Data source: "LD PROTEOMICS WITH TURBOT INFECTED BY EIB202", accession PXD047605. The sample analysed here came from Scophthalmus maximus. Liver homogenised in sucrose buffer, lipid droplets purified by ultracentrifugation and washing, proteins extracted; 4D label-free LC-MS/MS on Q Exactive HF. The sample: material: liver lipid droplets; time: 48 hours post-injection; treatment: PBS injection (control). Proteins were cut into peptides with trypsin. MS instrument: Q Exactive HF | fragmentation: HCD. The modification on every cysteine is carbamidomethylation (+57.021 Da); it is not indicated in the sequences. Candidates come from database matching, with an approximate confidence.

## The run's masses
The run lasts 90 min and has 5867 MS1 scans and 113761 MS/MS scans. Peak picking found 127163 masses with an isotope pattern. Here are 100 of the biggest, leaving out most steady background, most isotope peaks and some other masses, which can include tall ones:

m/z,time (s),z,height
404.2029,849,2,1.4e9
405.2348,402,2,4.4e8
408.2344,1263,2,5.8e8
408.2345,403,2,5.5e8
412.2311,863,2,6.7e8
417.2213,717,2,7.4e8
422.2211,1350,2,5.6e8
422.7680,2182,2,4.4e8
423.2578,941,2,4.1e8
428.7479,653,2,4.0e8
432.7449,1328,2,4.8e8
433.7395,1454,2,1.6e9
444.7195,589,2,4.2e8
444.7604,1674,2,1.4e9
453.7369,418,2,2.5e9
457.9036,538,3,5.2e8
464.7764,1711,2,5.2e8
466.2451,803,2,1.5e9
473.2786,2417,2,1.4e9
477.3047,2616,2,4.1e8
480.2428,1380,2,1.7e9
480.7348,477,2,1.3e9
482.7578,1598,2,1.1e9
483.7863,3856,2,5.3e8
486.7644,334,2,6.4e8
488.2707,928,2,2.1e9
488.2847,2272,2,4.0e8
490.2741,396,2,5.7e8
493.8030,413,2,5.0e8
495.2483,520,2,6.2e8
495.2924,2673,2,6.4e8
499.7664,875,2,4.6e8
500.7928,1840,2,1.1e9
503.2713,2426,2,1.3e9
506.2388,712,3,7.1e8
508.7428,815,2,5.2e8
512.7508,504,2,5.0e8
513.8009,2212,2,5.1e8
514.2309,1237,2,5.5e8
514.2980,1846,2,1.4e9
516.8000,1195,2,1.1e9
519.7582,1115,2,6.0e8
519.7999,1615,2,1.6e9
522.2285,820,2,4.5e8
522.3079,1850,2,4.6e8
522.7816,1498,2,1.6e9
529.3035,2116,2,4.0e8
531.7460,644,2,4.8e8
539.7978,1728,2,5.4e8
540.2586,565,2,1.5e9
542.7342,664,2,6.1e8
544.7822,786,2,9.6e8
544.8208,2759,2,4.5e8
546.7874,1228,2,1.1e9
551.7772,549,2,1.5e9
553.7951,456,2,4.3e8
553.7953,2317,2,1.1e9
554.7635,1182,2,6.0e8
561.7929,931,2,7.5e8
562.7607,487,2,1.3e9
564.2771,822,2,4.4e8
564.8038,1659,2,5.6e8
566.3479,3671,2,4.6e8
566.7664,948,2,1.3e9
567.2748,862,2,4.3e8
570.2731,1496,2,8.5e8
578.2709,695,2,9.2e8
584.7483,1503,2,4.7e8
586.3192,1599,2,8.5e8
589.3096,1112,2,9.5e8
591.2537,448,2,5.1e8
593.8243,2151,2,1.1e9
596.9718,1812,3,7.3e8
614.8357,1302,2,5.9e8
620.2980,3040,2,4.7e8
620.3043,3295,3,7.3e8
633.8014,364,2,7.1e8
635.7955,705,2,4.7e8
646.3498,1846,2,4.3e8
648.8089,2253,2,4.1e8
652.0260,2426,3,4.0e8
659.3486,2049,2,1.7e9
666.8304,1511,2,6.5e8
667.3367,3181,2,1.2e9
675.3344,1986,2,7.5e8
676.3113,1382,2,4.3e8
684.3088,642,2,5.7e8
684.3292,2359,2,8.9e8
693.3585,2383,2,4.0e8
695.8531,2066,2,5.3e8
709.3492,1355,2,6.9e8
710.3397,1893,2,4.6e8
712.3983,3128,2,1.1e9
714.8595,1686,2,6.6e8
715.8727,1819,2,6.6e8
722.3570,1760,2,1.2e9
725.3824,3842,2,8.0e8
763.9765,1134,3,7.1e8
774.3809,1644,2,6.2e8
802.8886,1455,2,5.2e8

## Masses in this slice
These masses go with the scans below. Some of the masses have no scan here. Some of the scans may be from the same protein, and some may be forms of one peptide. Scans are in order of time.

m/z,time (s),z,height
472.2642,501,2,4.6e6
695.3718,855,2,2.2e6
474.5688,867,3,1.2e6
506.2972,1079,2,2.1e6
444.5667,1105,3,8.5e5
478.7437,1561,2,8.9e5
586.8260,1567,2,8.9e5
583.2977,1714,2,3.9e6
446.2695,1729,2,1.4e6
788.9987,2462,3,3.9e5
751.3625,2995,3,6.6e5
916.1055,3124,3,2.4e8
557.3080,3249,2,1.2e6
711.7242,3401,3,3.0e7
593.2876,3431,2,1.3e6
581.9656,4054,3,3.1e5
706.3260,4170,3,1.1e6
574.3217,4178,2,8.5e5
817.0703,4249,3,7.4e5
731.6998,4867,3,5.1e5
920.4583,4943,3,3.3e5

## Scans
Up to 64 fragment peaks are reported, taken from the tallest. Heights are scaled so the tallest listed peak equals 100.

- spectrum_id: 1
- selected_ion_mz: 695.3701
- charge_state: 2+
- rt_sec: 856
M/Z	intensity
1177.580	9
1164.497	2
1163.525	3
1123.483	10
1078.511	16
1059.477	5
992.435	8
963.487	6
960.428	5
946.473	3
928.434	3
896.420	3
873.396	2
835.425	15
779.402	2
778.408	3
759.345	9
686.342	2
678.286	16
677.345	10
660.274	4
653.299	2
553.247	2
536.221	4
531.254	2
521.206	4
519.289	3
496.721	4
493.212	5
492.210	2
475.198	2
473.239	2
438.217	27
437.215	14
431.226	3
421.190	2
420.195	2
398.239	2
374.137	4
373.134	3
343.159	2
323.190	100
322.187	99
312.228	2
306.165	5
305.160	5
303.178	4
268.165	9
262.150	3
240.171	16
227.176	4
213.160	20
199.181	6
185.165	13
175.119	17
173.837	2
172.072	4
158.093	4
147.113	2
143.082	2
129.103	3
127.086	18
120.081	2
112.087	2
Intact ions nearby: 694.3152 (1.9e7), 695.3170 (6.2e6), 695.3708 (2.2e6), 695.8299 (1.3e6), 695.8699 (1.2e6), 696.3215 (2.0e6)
Sequences that fit:
  VLVDQGTGTTGVSR | 0.99
Source protein: ELAV-like protein (LOC118286151, A0A8D3AVD6)
Ion assignments: imm. R-NH3 at 112.09; y1-NH3 at 158.09; y1 at 175.12; a2 at 185.17; b2 at 213.16; y2 at 262.15; b3 at 312.23; internal VDQ at 343.16; y10-H2O++ at 473.24; y5 at 519.29; y8 at 778.41; y9 at 835.43; y10 at 963.49; y11 at 1078.51; y12 at 1177.58

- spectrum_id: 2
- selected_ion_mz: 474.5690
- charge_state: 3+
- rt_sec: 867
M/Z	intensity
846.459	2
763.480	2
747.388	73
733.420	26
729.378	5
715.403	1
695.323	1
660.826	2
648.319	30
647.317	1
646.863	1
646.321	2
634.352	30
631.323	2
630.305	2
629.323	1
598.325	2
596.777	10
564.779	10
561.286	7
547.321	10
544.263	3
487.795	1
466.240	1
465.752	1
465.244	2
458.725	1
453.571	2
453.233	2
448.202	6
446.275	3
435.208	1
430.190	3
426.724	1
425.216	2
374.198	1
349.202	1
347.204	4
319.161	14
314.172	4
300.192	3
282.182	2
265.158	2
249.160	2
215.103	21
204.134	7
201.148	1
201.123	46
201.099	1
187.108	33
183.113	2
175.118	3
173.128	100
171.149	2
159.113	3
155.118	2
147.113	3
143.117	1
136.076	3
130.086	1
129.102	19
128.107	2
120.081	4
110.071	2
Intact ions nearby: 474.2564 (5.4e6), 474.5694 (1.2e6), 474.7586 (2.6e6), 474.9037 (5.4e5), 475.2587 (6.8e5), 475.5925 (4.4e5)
Sequences that fit: not identified

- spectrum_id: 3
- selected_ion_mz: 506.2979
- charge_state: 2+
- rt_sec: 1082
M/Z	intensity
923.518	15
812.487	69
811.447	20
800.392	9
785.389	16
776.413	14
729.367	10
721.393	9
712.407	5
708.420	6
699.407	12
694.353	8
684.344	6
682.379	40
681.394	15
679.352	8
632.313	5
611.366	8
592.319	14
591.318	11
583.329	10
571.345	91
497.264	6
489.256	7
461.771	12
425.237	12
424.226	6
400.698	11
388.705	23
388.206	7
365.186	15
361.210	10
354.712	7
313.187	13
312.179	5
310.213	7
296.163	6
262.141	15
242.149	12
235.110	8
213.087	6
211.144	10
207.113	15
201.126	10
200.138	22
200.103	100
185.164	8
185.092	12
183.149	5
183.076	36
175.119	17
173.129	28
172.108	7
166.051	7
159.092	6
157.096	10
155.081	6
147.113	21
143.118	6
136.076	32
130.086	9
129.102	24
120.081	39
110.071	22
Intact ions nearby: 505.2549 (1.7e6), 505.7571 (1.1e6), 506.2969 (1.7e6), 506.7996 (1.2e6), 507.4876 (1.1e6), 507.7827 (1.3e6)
Sequences that fit:
  AQIQPLVDK | 0.99
Source protein: Type-4 ice-structuring protein LS-12-like (F2P81_016314, A0A6A4SGX3)
Ion assignments: y1-H2O at 129.10; y1-NH3 at 130.09; y1 at 147.11; a2 at 172.11; b2-NH3 at 183.08; internal PL-CO at 183.15; b2 at 200.10; internal PL at 211.14; internal QI at 242.15; y2 at 262.14; b3-NH3 at 296.16; internal PLV at 310.21; b3 at 313.19; y3 at 361.21; internal PLVD at 425.24; y8-H2O++ at 461.77; y5 at 571.35; y6-H2O at 681.39; y6-NH3 at 682.38; y6 at 699.41; y7 at 812.49; y8-NH3 at 923.52

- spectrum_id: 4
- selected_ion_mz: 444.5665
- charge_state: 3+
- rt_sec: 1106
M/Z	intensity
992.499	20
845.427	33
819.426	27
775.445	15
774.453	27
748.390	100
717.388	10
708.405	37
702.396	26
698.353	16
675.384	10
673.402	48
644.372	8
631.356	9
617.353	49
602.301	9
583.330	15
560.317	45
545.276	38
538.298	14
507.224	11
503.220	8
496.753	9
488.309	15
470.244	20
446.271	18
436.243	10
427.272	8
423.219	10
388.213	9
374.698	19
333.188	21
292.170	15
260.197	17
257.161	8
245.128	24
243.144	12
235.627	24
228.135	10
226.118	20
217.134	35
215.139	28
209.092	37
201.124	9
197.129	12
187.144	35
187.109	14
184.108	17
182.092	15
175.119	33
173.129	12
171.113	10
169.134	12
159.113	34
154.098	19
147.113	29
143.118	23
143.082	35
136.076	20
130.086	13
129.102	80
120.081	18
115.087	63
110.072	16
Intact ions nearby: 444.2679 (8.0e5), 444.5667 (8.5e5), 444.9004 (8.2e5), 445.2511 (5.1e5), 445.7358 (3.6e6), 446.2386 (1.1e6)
Sequences that fit:
  NKPFFDIHASR | 0.99
Source protein: mRNA-capping enzyme (RNGTT, A0A8D2ZIN5)
Ion assignments: imm. H at 110.07; imm. F at 120.08; y1 at 175.12; b2-NH3 at 226.12; y4++ at 235.63; b2 at 243.14; y2-NH3 at 245.13; y5++ at 292.17; y3 at 333.19; y7++ at 423.22; y4 at 470.24; y8++ at 496.75; internal PFFD at 507.22; y9++ at 545.28; y5 at 583.33; y6 at 698.35; y7 at 845.43; y8 at 992.50

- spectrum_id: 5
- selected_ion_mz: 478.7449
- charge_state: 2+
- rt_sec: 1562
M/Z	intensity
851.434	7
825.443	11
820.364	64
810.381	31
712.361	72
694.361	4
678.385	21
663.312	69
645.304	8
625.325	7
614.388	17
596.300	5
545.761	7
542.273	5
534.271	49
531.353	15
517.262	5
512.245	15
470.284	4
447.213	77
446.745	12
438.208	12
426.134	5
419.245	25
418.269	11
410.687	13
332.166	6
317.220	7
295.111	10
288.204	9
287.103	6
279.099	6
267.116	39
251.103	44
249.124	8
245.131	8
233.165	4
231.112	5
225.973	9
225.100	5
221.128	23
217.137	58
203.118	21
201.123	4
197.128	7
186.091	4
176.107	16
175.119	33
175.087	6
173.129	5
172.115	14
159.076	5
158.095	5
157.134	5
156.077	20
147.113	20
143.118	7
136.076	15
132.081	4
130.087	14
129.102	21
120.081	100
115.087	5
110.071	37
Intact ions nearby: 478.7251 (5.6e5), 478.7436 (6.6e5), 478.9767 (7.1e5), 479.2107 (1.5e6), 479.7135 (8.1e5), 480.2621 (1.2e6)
Sequences that fit:
  DYM[+15.9949]LTGLK | 0.60
Source protein: Protein XRP2 (RP2, A0A2U9C487), if the peptide is right
Ion assignments: y1-H2O at 129.10; y1-NH3 at 130.09; imm. Y at 136.08; y1 at 147.11; y4-NH3++ at 201.12; a2 at 251.10; b2 at 279.10; y3 at 317.22; y4 at 418.27; b3 at 426.13; parent-CH4SO++ at 446.75; y5 at 531.35; y6-CH4SO at 614.39; y6 at 678.39; b7 at 810.38

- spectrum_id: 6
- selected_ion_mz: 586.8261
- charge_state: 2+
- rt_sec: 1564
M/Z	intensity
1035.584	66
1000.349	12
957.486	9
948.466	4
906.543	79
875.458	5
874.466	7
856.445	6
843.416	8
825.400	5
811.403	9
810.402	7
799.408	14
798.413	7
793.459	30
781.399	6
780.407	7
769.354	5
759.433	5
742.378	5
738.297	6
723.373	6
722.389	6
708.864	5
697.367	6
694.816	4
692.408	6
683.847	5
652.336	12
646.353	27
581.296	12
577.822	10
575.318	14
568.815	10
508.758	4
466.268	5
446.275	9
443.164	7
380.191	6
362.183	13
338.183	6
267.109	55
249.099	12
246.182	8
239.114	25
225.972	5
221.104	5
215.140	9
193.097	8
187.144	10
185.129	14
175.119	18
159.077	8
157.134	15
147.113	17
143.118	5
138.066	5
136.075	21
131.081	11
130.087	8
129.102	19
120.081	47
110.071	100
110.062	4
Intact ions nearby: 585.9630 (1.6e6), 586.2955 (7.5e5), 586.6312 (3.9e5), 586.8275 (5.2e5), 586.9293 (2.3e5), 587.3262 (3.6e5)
Sequences that fit:
  HELTQLIYR | 0.99
Source protein: LisH domain-containing protein (LOC118319258, A0A8D2ZLP1)
Ion assignments: imm. H at 110.07; imm. Y at 136.08; y1 at 175.12; internal LT-CO at 187.14; internal LT at 215.14; a2 at 239.11; b2-H2O at 249.10; b2 at 267.11; y2 at 338.18; b3-H2O at 362.18; b3 at 380.19; parent-H2O++ at 577.82; y5 at 692.41; b6 at 722.39; y6 at 793.46; y7 at 906.54; y8 at 1035.58
Likely co-fragmented peptide: ASGLRPDTFSAADGYVK, charge 3, m/z 585.63; its peaks: y1 at 147.11; b2 at 159.08; y2 at 246.18; y4 at 466.27; y5 at 581.30; y6 at 652.34; b7 at 697.37; y7 at 723.37; b8 at 798.41; y8 at 810.40

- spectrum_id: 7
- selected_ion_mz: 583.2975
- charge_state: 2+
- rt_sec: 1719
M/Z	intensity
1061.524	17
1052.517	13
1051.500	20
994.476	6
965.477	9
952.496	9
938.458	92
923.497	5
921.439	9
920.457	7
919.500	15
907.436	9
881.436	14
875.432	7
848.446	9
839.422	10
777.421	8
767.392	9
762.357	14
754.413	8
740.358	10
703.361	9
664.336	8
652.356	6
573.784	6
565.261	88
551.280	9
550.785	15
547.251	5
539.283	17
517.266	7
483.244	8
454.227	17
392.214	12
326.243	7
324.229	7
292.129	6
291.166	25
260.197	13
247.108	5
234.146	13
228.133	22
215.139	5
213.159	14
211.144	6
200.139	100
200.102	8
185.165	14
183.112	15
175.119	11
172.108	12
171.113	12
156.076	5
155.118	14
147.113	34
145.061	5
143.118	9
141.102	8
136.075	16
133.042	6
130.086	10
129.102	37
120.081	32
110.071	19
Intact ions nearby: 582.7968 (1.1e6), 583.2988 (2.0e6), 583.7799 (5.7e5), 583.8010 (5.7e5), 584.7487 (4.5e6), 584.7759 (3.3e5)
Sequences that fit:
  NIGNDIFSGTK | 0.99
Source protein: Protein XRP2 (RP2, A0A2U9C487)
Ion assignments: imm. F at 120.08; y1-H2O at 129.10; y1-NH3 at 130.09; y1 at 147.11; a2 at 200.14; b2 at 228.13; internal FSG at 292.13; y4 at 392.21; y10-H2O++ at 517.27; y5 at 539.28; y7 at 767.39; y8 at 881.44; y9-NH3 at 921.44; y9 at 938.46

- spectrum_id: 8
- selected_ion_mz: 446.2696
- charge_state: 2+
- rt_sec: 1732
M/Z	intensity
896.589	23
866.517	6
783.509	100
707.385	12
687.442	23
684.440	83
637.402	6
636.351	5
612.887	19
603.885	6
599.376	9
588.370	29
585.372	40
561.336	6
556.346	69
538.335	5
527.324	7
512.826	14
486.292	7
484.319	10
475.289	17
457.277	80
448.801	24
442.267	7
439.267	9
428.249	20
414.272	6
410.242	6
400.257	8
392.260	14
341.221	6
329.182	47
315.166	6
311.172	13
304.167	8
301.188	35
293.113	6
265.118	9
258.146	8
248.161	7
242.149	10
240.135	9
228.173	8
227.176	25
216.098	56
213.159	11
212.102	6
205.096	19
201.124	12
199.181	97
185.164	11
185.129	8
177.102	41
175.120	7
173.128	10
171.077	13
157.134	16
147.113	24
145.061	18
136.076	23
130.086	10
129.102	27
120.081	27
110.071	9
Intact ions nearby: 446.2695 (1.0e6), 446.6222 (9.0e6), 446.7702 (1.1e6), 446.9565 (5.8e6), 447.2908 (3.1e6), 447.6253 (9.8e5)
Sequences that fit:
  GFVLVQTK | 0.98
Source protein: Protein XRP2 (RP2, A0A2U9C487)
Ion assignments: imm. F at 120.08; y1-H2O at 129.10; y1-NH3 at 130.09; y1 at 147.11; a2 at 177.10; b2 at 205.10; y2 at 248.16; b3 at 304.17; internal VQT-H2O at 311.17; internal VQT at 329.18; internal LVQ at 341.22; y4-H2O at 457.28; y4 at 475.29; y5 at 588.37; y6 at 687.44
Likely co-fragmented peptide: ILSGAIVVKPNVK, charge 3, m/z 446.62; its peaks: b2 at 227.18; b5 at 442.27; y5 at 585.37; y6 at 684.44; y7 at 783.51; y8 at 896.59

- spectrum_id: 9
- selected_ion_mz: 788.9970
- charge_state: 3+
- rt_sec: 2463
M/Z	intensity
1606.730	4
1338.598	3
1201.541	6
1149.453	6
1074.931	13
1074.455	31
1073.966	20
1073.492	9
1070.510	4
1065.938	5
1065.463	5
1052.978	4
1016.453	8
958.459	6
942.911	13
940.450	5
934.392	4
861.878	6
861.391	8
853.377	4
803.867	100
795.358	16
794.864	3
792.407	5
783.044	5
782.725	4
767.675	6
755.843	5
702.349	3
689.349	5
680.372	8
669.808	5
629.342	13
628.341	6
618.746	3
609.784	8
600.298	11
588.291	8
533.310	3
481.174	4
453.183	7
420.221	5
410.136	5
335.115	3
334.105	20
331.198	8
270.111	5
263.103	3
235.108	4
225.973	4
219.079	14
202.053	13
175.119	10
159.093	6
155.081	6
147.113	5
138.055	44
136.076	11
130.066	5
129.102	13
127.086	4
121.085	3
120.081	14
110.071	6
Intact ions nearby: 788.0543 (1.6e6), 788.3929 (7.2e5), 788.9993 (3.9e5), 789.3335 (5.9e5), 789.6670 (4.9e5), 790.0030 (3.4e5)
Sequences that fit:
  AM[+15.9949]DFYDPGNHQDYDFISGTR | 0.99
Source protein: 3'-phosphoadenosine 5'-phosphosulfate synthase 1 (PAPSS1, A0A8D3BZ68)
Ion assignments: imm. H at 110.07; imm. F at 120.08; imm. F M+1 at 121.09; imm. Y at 136.08; b2-CH4SO at 155.08; y1 at 175.12; b2 at 219.08; internal DF-CO at 235.11; internal DF at 263.10; b3-CH4SO at 270.11; b3 at 334.11; internal M[+15.9949]DF at 410.14; y4 at 420.22; a4 at 453.18; b4 at 481.17; y5 at 533.31; y11++ at 669.81; y6 at 680.37; y14-H2O++ at 794.86; y14-NH3++ at 795.36; y14++ at 803.87; y15++ at 861.39; y16-NH3++ at 934.39; y8-H2O at 940.45; y16++ at 942.91; y8 at 958.46; y17++ at 1016.45; y18-NH3++ at 1065.46; y9 at 1073.49; y18++ at 1073.97; y10 at 1201.54; y11 at 1338.60; y14 at 1606.73

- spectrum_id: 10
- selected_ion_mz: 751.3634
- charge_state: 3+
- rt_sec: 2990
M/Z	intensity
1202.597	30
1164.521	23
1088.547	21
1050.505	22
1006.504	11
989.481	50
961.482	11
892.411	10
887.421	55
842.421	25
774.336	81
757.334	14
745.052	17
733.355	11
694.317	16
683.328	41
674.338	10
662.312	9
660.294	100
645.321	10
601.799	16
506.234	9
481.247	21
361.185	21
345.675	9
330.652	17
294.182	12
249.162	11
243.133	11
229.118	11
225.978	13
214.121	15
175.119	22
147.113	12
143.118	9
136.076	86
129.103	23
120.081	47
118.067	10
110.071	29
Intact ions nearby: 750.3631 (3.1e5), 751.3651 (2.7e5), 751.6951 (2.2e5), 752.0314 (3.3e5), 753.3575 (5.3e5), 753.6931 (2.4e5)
Sequences that fit:
  VAGHSLGYGFVNYLNPSDADR | 0.90
Source protein: ELAV-like protein (LOC118286151, A0A8D3AVD6)
Ion assignments: imm. H at 110.07; imm. F at 120.08; imm. Y at 136.08; a2 at 143.12; y1 at 175.12; y6++ at 330.65; y3 at 361.19; b12++ at 601.80; y6 at 660.29; b13-H2O++ at 674.34; b13++ at 683.33; y7 at 774.34; b9 at 842.42; y8 at 887.42; y16-NH3++ at 892.41; a10 at 961.48; b10 at 989.48; y9 at 1050.51; b11 at 1088.55; y10 at 1164.52; b12 at 1202.60

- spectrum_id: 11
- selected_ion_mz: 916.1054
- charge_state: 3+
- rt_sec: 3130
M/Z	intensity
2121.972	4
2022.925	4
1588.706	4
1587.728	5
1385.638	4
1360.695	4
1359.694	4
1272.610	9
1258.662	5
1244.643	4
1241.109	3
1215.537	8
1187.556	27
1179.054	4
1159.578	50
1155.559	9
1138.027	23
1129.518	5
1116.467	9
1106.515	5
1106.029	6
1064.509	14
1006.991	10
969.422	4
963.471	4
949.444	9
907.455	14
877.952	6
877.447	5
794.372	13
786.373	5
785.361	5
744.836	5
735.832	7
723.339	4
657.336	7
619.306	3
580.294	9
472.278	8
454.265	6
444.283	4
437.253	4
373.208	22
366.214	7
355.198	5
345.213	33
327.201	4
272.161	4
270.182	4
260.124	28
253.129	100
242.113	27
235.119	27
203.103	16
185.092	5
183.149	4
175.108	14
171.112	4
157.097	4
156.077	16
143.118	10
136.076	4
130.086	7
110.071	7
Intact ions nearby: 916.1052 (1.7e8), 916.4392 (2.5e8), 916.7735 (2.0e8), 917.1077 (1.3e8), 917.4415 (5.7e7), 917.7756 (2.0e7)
Sequences that fit: unknown

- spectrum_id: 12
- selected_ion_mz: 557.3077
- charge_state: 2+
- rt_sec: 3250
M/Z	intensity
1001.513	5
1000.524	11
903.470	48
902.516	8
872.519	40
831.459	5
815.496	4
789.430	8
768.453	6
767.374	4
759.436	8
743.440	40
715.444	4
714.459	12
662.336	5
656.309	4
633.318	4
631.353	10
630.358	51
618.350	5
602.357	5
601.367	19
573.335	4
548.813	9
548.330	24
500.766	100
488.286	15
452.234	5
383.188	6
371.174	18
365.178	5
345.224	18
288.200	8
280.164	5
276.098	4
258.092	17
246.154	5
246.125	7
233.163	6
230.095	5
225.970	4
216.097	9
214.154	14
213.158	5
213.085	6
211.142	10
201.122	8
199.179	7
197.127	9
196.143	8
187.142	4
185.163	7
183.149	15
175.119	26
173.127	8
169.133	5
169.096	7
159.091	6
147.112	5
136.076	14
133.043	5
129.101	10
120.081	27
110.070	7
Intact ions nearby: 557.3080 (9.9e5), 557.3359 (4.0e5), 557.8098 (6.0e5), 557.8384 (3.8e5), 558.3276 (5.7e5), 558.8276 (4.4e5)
Sequences that fit:
  LPCLGGLLDR | 0.99
Source protein: Putative proline-glutamic acid-and leucine-rich protein 1-like (SMAX5B_017550, A0A2U9AVV8)
Ion assignments: imm. C(cam) at 133.04; y1 at 175.12; a2 at 183.15; b2 at 211.14; internal PC-CO at 230.10; internal PC at 258.09; b3 at 371.17; y8++ at 452.23; y9++ at 500.77; y5 at 573.34; y6 at 630.36; y7 at 743.44; y8 at 903.47; y9 at 1000.52

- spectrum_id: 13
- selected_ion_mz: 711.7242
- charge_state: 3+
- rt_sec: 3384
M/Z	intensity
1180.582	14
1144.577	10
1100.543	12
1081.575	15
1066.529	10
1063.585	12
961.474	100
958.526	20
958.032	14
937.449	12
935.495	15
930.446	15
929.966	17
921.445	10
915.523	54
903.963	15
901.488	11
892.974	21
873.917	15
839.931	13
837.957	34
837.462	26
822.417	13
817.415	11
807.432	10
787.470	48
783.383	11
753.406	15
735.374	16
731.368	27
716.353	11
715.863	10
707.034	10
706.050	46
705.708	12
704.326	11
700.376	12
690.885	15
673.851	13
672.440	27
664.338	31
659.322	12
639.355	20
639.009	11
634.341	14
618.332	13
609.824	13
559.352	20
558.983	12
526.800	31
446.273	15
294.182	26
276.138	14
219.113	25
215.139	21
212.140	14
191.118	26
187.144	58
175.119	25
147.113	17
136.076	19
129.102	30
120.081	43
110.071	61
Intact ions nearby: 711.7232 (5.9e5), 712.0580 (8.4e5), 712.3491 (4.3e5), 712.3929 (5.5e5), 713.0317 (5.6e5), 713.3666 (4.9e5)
Sequences that fit: not identified

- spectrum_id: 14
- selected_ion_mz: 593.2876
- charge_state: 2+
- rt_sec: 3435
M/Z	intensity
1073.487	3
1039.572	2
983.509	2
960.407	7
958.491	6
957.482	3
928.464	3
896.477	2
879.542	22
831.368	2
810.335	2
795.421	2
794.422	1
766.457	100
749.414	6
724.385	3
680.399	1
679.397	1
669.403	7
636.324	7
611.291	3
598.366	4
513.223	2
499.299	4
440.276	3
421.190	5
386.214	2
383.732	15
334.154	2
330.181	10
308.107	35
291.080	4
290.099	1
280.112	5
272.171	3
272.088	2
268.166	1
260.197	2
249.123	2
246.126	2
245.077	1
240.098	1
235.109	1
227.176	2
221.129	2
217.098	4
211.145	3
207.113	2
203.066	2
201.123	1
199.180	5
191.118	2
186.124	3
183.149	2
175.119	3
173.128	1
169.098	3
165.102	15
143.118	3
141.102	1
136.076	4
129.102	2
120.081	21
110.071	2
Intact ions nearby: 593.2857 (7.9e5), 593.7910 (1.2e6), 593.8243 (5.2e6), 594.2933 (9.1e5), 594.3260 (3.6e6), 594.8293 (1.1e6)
Sequences that fit:
  SDSFLWQFR | 0.90
Source protein: Protein spinster homolog 1 (F2P81_015458, A0A6A4SM08)
Ion assignments: imm. F at 120.08; y1 at 175.12; b2 at 203.07; b3-H2O at 272.09; b3 at 290.10; y4 at 636.32; y5 at 749.41; y6 at 896.48; y7 at 983.51
Likely co-fragmented peptide: FCLPAVLNPR, charge 2, m/z 593.82; its peaks: y2 at 272.17; b2 at 308.11; y3 at 386.21; b3 at 421.19; y4 at 499.30; y5 at 598.37; y6 at 669.40; y7 at 766.46; y8 at 879.54; y9 at 1039.57

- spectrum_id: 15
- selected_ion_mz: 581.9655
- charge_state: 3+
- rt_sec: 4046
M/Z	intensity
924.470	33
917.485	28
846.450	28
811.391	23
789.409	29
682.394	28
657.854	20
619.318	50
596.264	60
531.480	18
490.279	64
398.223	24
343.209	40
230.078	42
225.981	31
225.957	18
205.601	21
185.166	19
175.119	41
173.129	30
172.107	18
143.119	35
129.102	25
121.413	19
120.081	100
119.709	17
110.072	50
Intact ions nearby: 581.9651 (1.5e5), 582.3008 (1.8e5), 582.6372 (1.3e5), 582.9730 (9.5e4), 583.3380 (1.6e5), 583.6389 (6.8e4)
Sequences that fit:
  DNSIFHIANLEFPAR | 0.99
Source protein: mRNA-capping enzyme (RNGTT, A0A8D2ZIN5)
Ion assignments: imm. H at 110.07; imm. F at 120.08; y3++ at 172.11; y1 at 175.12; b2 at 230.08; y3 at 343.21; y4 at 490.28; y5 at 619.32; y11++ at 657.85; y7 at 846.45; y8 at 917.49

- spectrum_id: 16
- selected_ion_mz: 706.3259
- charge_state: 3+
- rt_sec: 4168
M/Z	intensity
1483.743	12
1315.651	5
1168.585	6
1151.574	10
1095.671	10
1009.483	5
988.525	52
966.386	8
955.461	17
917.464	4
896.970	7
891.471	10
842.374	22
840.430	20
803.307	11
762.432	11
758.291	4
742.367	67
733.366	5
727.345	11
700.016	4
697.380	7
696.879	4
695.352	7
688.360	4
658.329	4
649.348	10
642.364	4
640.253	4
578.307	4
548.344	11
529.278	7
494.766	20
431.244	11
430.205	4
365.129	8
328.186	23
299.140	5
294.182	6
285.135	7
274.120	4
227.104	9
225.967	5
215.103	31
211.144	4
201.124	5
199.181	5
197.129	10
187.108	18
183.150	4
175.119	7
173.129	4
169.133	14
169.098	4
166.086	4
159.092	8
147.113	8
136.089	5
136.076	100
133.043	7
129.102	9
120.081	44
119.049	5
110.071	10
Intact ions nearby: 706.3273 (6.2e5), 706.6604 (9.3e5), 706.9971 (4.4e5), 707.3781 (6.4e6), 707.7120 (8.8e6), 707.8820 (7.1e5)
Sequences that fit:
  FGCFQYYYPELAFHFK | 0.99
Source protein: Protein XRP2 (RP2, A0A2U9C487)
Ion assignments: imm. H at 110.07; imm. F at 120.08; y1-H2O at 129.10; imm. C(cam) at 133.04; imm. Y at 136.08; y1 at 147.11; internal PE at 227.10; internal FH at 285.14; y2 at 294.18; b3 at 365.13; y3 at 431.24; y8++ at 494.77; y4 at 578.31; b5 at 640.25; y5 at 649.35; internal PELAFH at 695.35; y6 at 762.43; b6 at 803.31; y7 at 891.47; b7 at 966.39; y8 at 988.53; y9 at 1151.57

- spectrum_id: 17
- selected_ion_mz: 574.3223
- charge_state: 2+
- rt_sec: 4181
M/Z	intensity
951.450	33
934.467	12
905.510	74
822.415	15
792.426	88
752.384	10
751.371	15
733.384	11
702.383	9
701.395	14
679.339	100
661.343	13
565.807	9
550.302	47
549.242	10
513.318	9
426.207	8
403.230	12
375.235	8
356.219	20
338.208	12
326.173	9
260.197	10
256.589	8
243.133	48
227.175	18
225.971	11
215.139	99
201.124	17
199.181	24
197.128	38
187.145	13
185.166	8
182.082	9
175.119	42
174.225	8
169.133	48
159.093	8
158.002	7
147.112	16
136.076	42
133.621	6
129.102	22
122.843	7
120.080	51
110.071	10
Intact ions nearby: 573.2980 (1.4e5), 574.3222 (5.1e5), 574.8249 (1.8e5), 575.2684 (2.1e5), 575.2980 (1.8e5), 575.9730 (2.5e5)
Sequences that fit:
  EILLEFLDR | 0.99
Source protein: mRNA-capping enzyme (RNGTT, A0A8D2ZIN5)
Ion assignments: imm. F at 120.08; y1 at 175.12; internal IL-CO at 199.18; a2 at 215.14; internal IL at 227.18; b2 at 243.13; b3-H2O at 338.21; b3 at 356.22; y3 at 403.23; y4 at 550.30; parent-NH3++ at 565.81; y5 at 679.34; y6 at 792.43; y7 at 905.51

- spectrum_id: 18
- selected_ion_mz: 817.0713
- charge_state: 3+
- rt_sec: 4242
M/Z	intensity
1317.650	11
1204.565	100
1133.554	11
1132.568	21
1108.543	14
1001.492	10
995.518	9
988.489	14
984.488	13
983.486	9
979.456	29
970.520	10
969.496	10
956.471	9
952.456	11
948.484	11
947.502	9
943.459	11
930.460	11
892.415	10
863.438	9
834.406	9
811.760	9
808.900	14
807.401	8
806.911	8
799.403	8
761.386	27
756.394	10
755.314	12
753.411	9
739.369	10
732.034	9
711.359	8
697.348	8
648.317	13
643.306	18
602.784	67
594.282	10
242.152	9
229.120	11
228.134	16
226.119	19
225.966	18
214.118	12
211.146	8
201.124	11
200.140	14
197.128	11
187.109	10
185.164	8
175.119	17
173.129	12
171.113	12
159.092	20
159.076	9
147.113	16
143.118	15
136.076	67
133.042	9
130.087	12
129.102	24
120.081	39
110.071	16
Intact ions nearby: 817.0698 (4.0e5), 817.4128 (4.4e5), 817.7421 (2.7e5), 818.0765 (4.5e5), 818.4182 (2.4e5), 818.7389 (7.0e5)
Sequences that fit:
  DAQTNLIVNYLPQSMTQDELR | 0.90
Source protein: ELAV-like protein (LOC118286151, A0A8D3AVD6)
Ion assignments: imm. Y at 136.08; a2 at 159.08; y1 at 175.12; internal NL-CO at 200.14; internal LP at 211.15; internal VN at 214.12; internal PQ at 226.12; internal NL at 228.13; y10-NH3++ at 594.28; y10++ at 602.78; b6 at 643.31; b7-NH3 at 739.37; b7 at 756.39; y6 at 761.39; y7 at 892.42; b9 at 969.50; y8 at 979.46; b10 at 1132.57; y10 at 1204.57; y11 at 1317.65

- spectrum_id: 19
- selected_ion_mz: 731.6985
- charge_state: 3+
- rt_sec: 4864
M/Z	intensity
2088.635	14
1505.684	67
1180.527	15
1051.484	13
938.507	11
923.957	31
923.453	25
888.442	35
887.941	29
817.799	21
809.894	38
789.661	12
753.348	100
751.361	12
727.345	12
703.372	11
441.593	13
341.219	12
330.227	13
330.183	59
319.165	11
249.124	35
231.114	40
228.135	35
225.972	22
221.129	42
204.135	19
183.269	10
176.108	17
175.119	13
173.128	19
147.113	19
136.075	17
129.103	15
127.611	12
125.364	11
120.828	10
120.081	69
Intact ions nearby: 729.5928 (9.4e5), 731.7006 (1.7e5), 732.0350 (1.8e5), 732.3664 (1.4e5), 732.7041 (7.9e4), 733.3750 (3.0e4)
Sequences that fit:
  FTVAGVLPDIEHYFGIDDGK | 0.99
Source protein: Protein spinster homolog 1 (F2P81_015458, A0A6A4SM08)
Ion assignments: imm. F at 120.08; y1-H2O at 129.10; imm. Y at 136.08; y1 at 147.11; y2 at 204.14; a2 at 221.13; internal VAG at 228.14; b2-H2O at 231.11; b2 at 249.12; y3 at 319.17; b3-H2O at 330.18; internal AGVL at 341.22; y7 at 751.36; y13++ at 753.35; y14++ at 809.89; y16++ at 887.94; y16++ M+1 at 888.44; y17++ at 923.45; y17++ M+1 at 923.96; y9 at 1051.48; y10 at 1180.53; y13 at 1505.68

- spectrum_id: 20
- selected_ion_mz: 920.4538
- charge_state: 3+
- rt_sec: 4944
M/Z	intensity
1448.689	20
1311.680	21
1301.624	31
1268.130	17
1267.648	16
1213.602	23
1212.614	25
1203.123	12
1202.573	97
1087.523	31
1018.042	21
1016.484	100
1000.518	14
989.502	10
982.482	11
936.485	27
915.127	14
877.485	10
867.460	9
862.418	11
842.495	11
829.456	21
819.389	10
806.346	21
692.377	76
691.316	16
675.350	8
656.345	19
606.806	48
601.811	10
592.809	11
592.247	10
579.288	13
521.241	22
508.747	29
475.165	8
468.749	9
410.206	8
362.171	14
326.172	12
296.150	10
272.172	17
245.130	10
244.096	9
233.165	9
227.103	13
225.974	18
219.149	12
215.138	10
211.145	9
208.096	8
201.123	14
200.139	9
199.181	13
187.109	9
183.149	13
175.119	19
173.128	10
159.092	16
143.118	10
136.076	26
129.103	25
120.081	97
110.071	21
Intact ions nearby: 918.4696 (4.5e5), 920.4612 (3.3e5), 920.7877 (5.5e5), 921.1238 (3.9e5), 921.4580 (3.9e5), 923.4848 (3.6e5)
Sequences that fit:
  IHEAAGLPFFEVFVDAPLDVCEQR | 0.99
Source protein: 3'-phosphoadenosine 5'-phosphosulfate synthase 1 (PAPSS1, A0A8D3BZ68)
Ion assignments: imm. H at 110.07; imm. F at 120.08; y1 at 175.12; internal LP-CO at 183.15; internal LP at 211.15; internal PF at 245.13; internal PLD at 326.17; internal FVD at 362.17; b9++ at 468.75; y8++ at 508.75; internal PFFE at 521.24; b6 at 579.29; y4 at 592.25; b11++ at 606.81; b12++ at 656.35; y5 at 691.32; b7 at 692.38; y6 at 806.35; b9 at 936.49; y8 at 1016.48; y9 at 1087.52; b11 at 1212.61; y11 at 1301.62; b12 at 1311.68; y12 at 1448.69

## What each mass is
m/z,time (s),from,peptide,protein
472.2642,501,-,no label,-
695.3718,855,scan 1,VLVDQGTGTTGVSR,ELAV-like protein (A0A8D3AVD6)
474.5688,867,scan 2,no label,-
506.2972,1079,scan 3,AQIQPLVDK,Type-4 ice-structuring protein LS-12-like (A0A6A4SGX3)
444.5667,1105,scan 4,NKPFFDIHASR,RNGTT
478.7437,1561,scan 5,DYM[+15.9949]LTGLK (uncertain),"RP2, if the peptide is right"
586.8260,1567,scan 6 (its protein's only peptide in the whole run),HELTQLIYR,LisH domain-containing protein (A0A8D2ZLP1) (rests on one peptide)
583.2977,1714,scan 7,NIGNDIFSGTK,RP2
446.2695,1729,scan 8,GFVLVQTK,RP2
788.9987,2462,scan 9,AM[+15.9949]DFYDPGNHQDYDFISGTR,PAPSS1
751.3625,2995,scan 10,VAGHSLGYGFVNYLNPSDADR,ELAV-like protein (A0A8D3AVD6)
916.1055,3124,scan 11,no label,-
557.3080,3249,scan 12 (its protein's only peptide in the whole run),LPCLGGLLDR,Putative proline-glutamic acid-and leucine-rich protein 1-like (A0A2U9AVV8) (rests on one peptide)
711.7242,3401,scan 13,no label,-
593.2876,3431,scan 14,SDSFLWQFR,Protein spinster homolog 1 (A0A6A4SM08)
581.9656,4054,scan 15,DNSIFHIANLEFPAR,RNGTT
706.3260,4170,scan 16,FGCFQYYYPELAFHFK,RP2
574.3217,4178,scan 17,EILLEFLDR,RNGTT
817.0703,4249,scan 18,DAQTNLIVNYLPQSMTQDELR,ELAV-like protein (A0A8D3AVD6)
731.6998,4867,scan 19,FTVAGVLPDIEHYFGIDDGK,Protein spinster homolog 1 (A0A6A4SM08)
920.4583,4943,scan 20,IHEAAGLPFFEVFVDAPLDVCEQR,PAPSS1

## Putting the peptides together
- Scans 1, 10 and 18: 3 peptides of ELAV-like protein (LOC118286151, A0A8D3AVD6). These scans cover residues 36-56, 75-95 and 156-169 of its 348 residues.
- Scans 4, 15 and 17: 3 peptides of mRNA-capping enzyme (RNGTT, A0A8D2ZIN5). These scans cover residues 321-335, 417-427 and 561-569 of its 604 residues.
- Scans 7, 8 and 16: 3 peptides of Protein XRP2 (RP2, A0A2U9C487). These scans cover residues 165-180, 282-289 and 334-344 of its 371 residues. Scan 5 may belong here too.
- Scans 9 and 20: 2 peptides of 3'-phosphoadenosine 5'-phosphosulfate synthase 1 (PAPSS1, A0A8D3BZ68). These scans cover residues 147-170 and 573-592 of its 626 residues.
- Scans 14 and 19: 2 peptides of Protein spinster homolog 1 (F2P81_015458, A0A6A4SM08). These scans cover residues 143-162 and 512-520 of its 583 residues.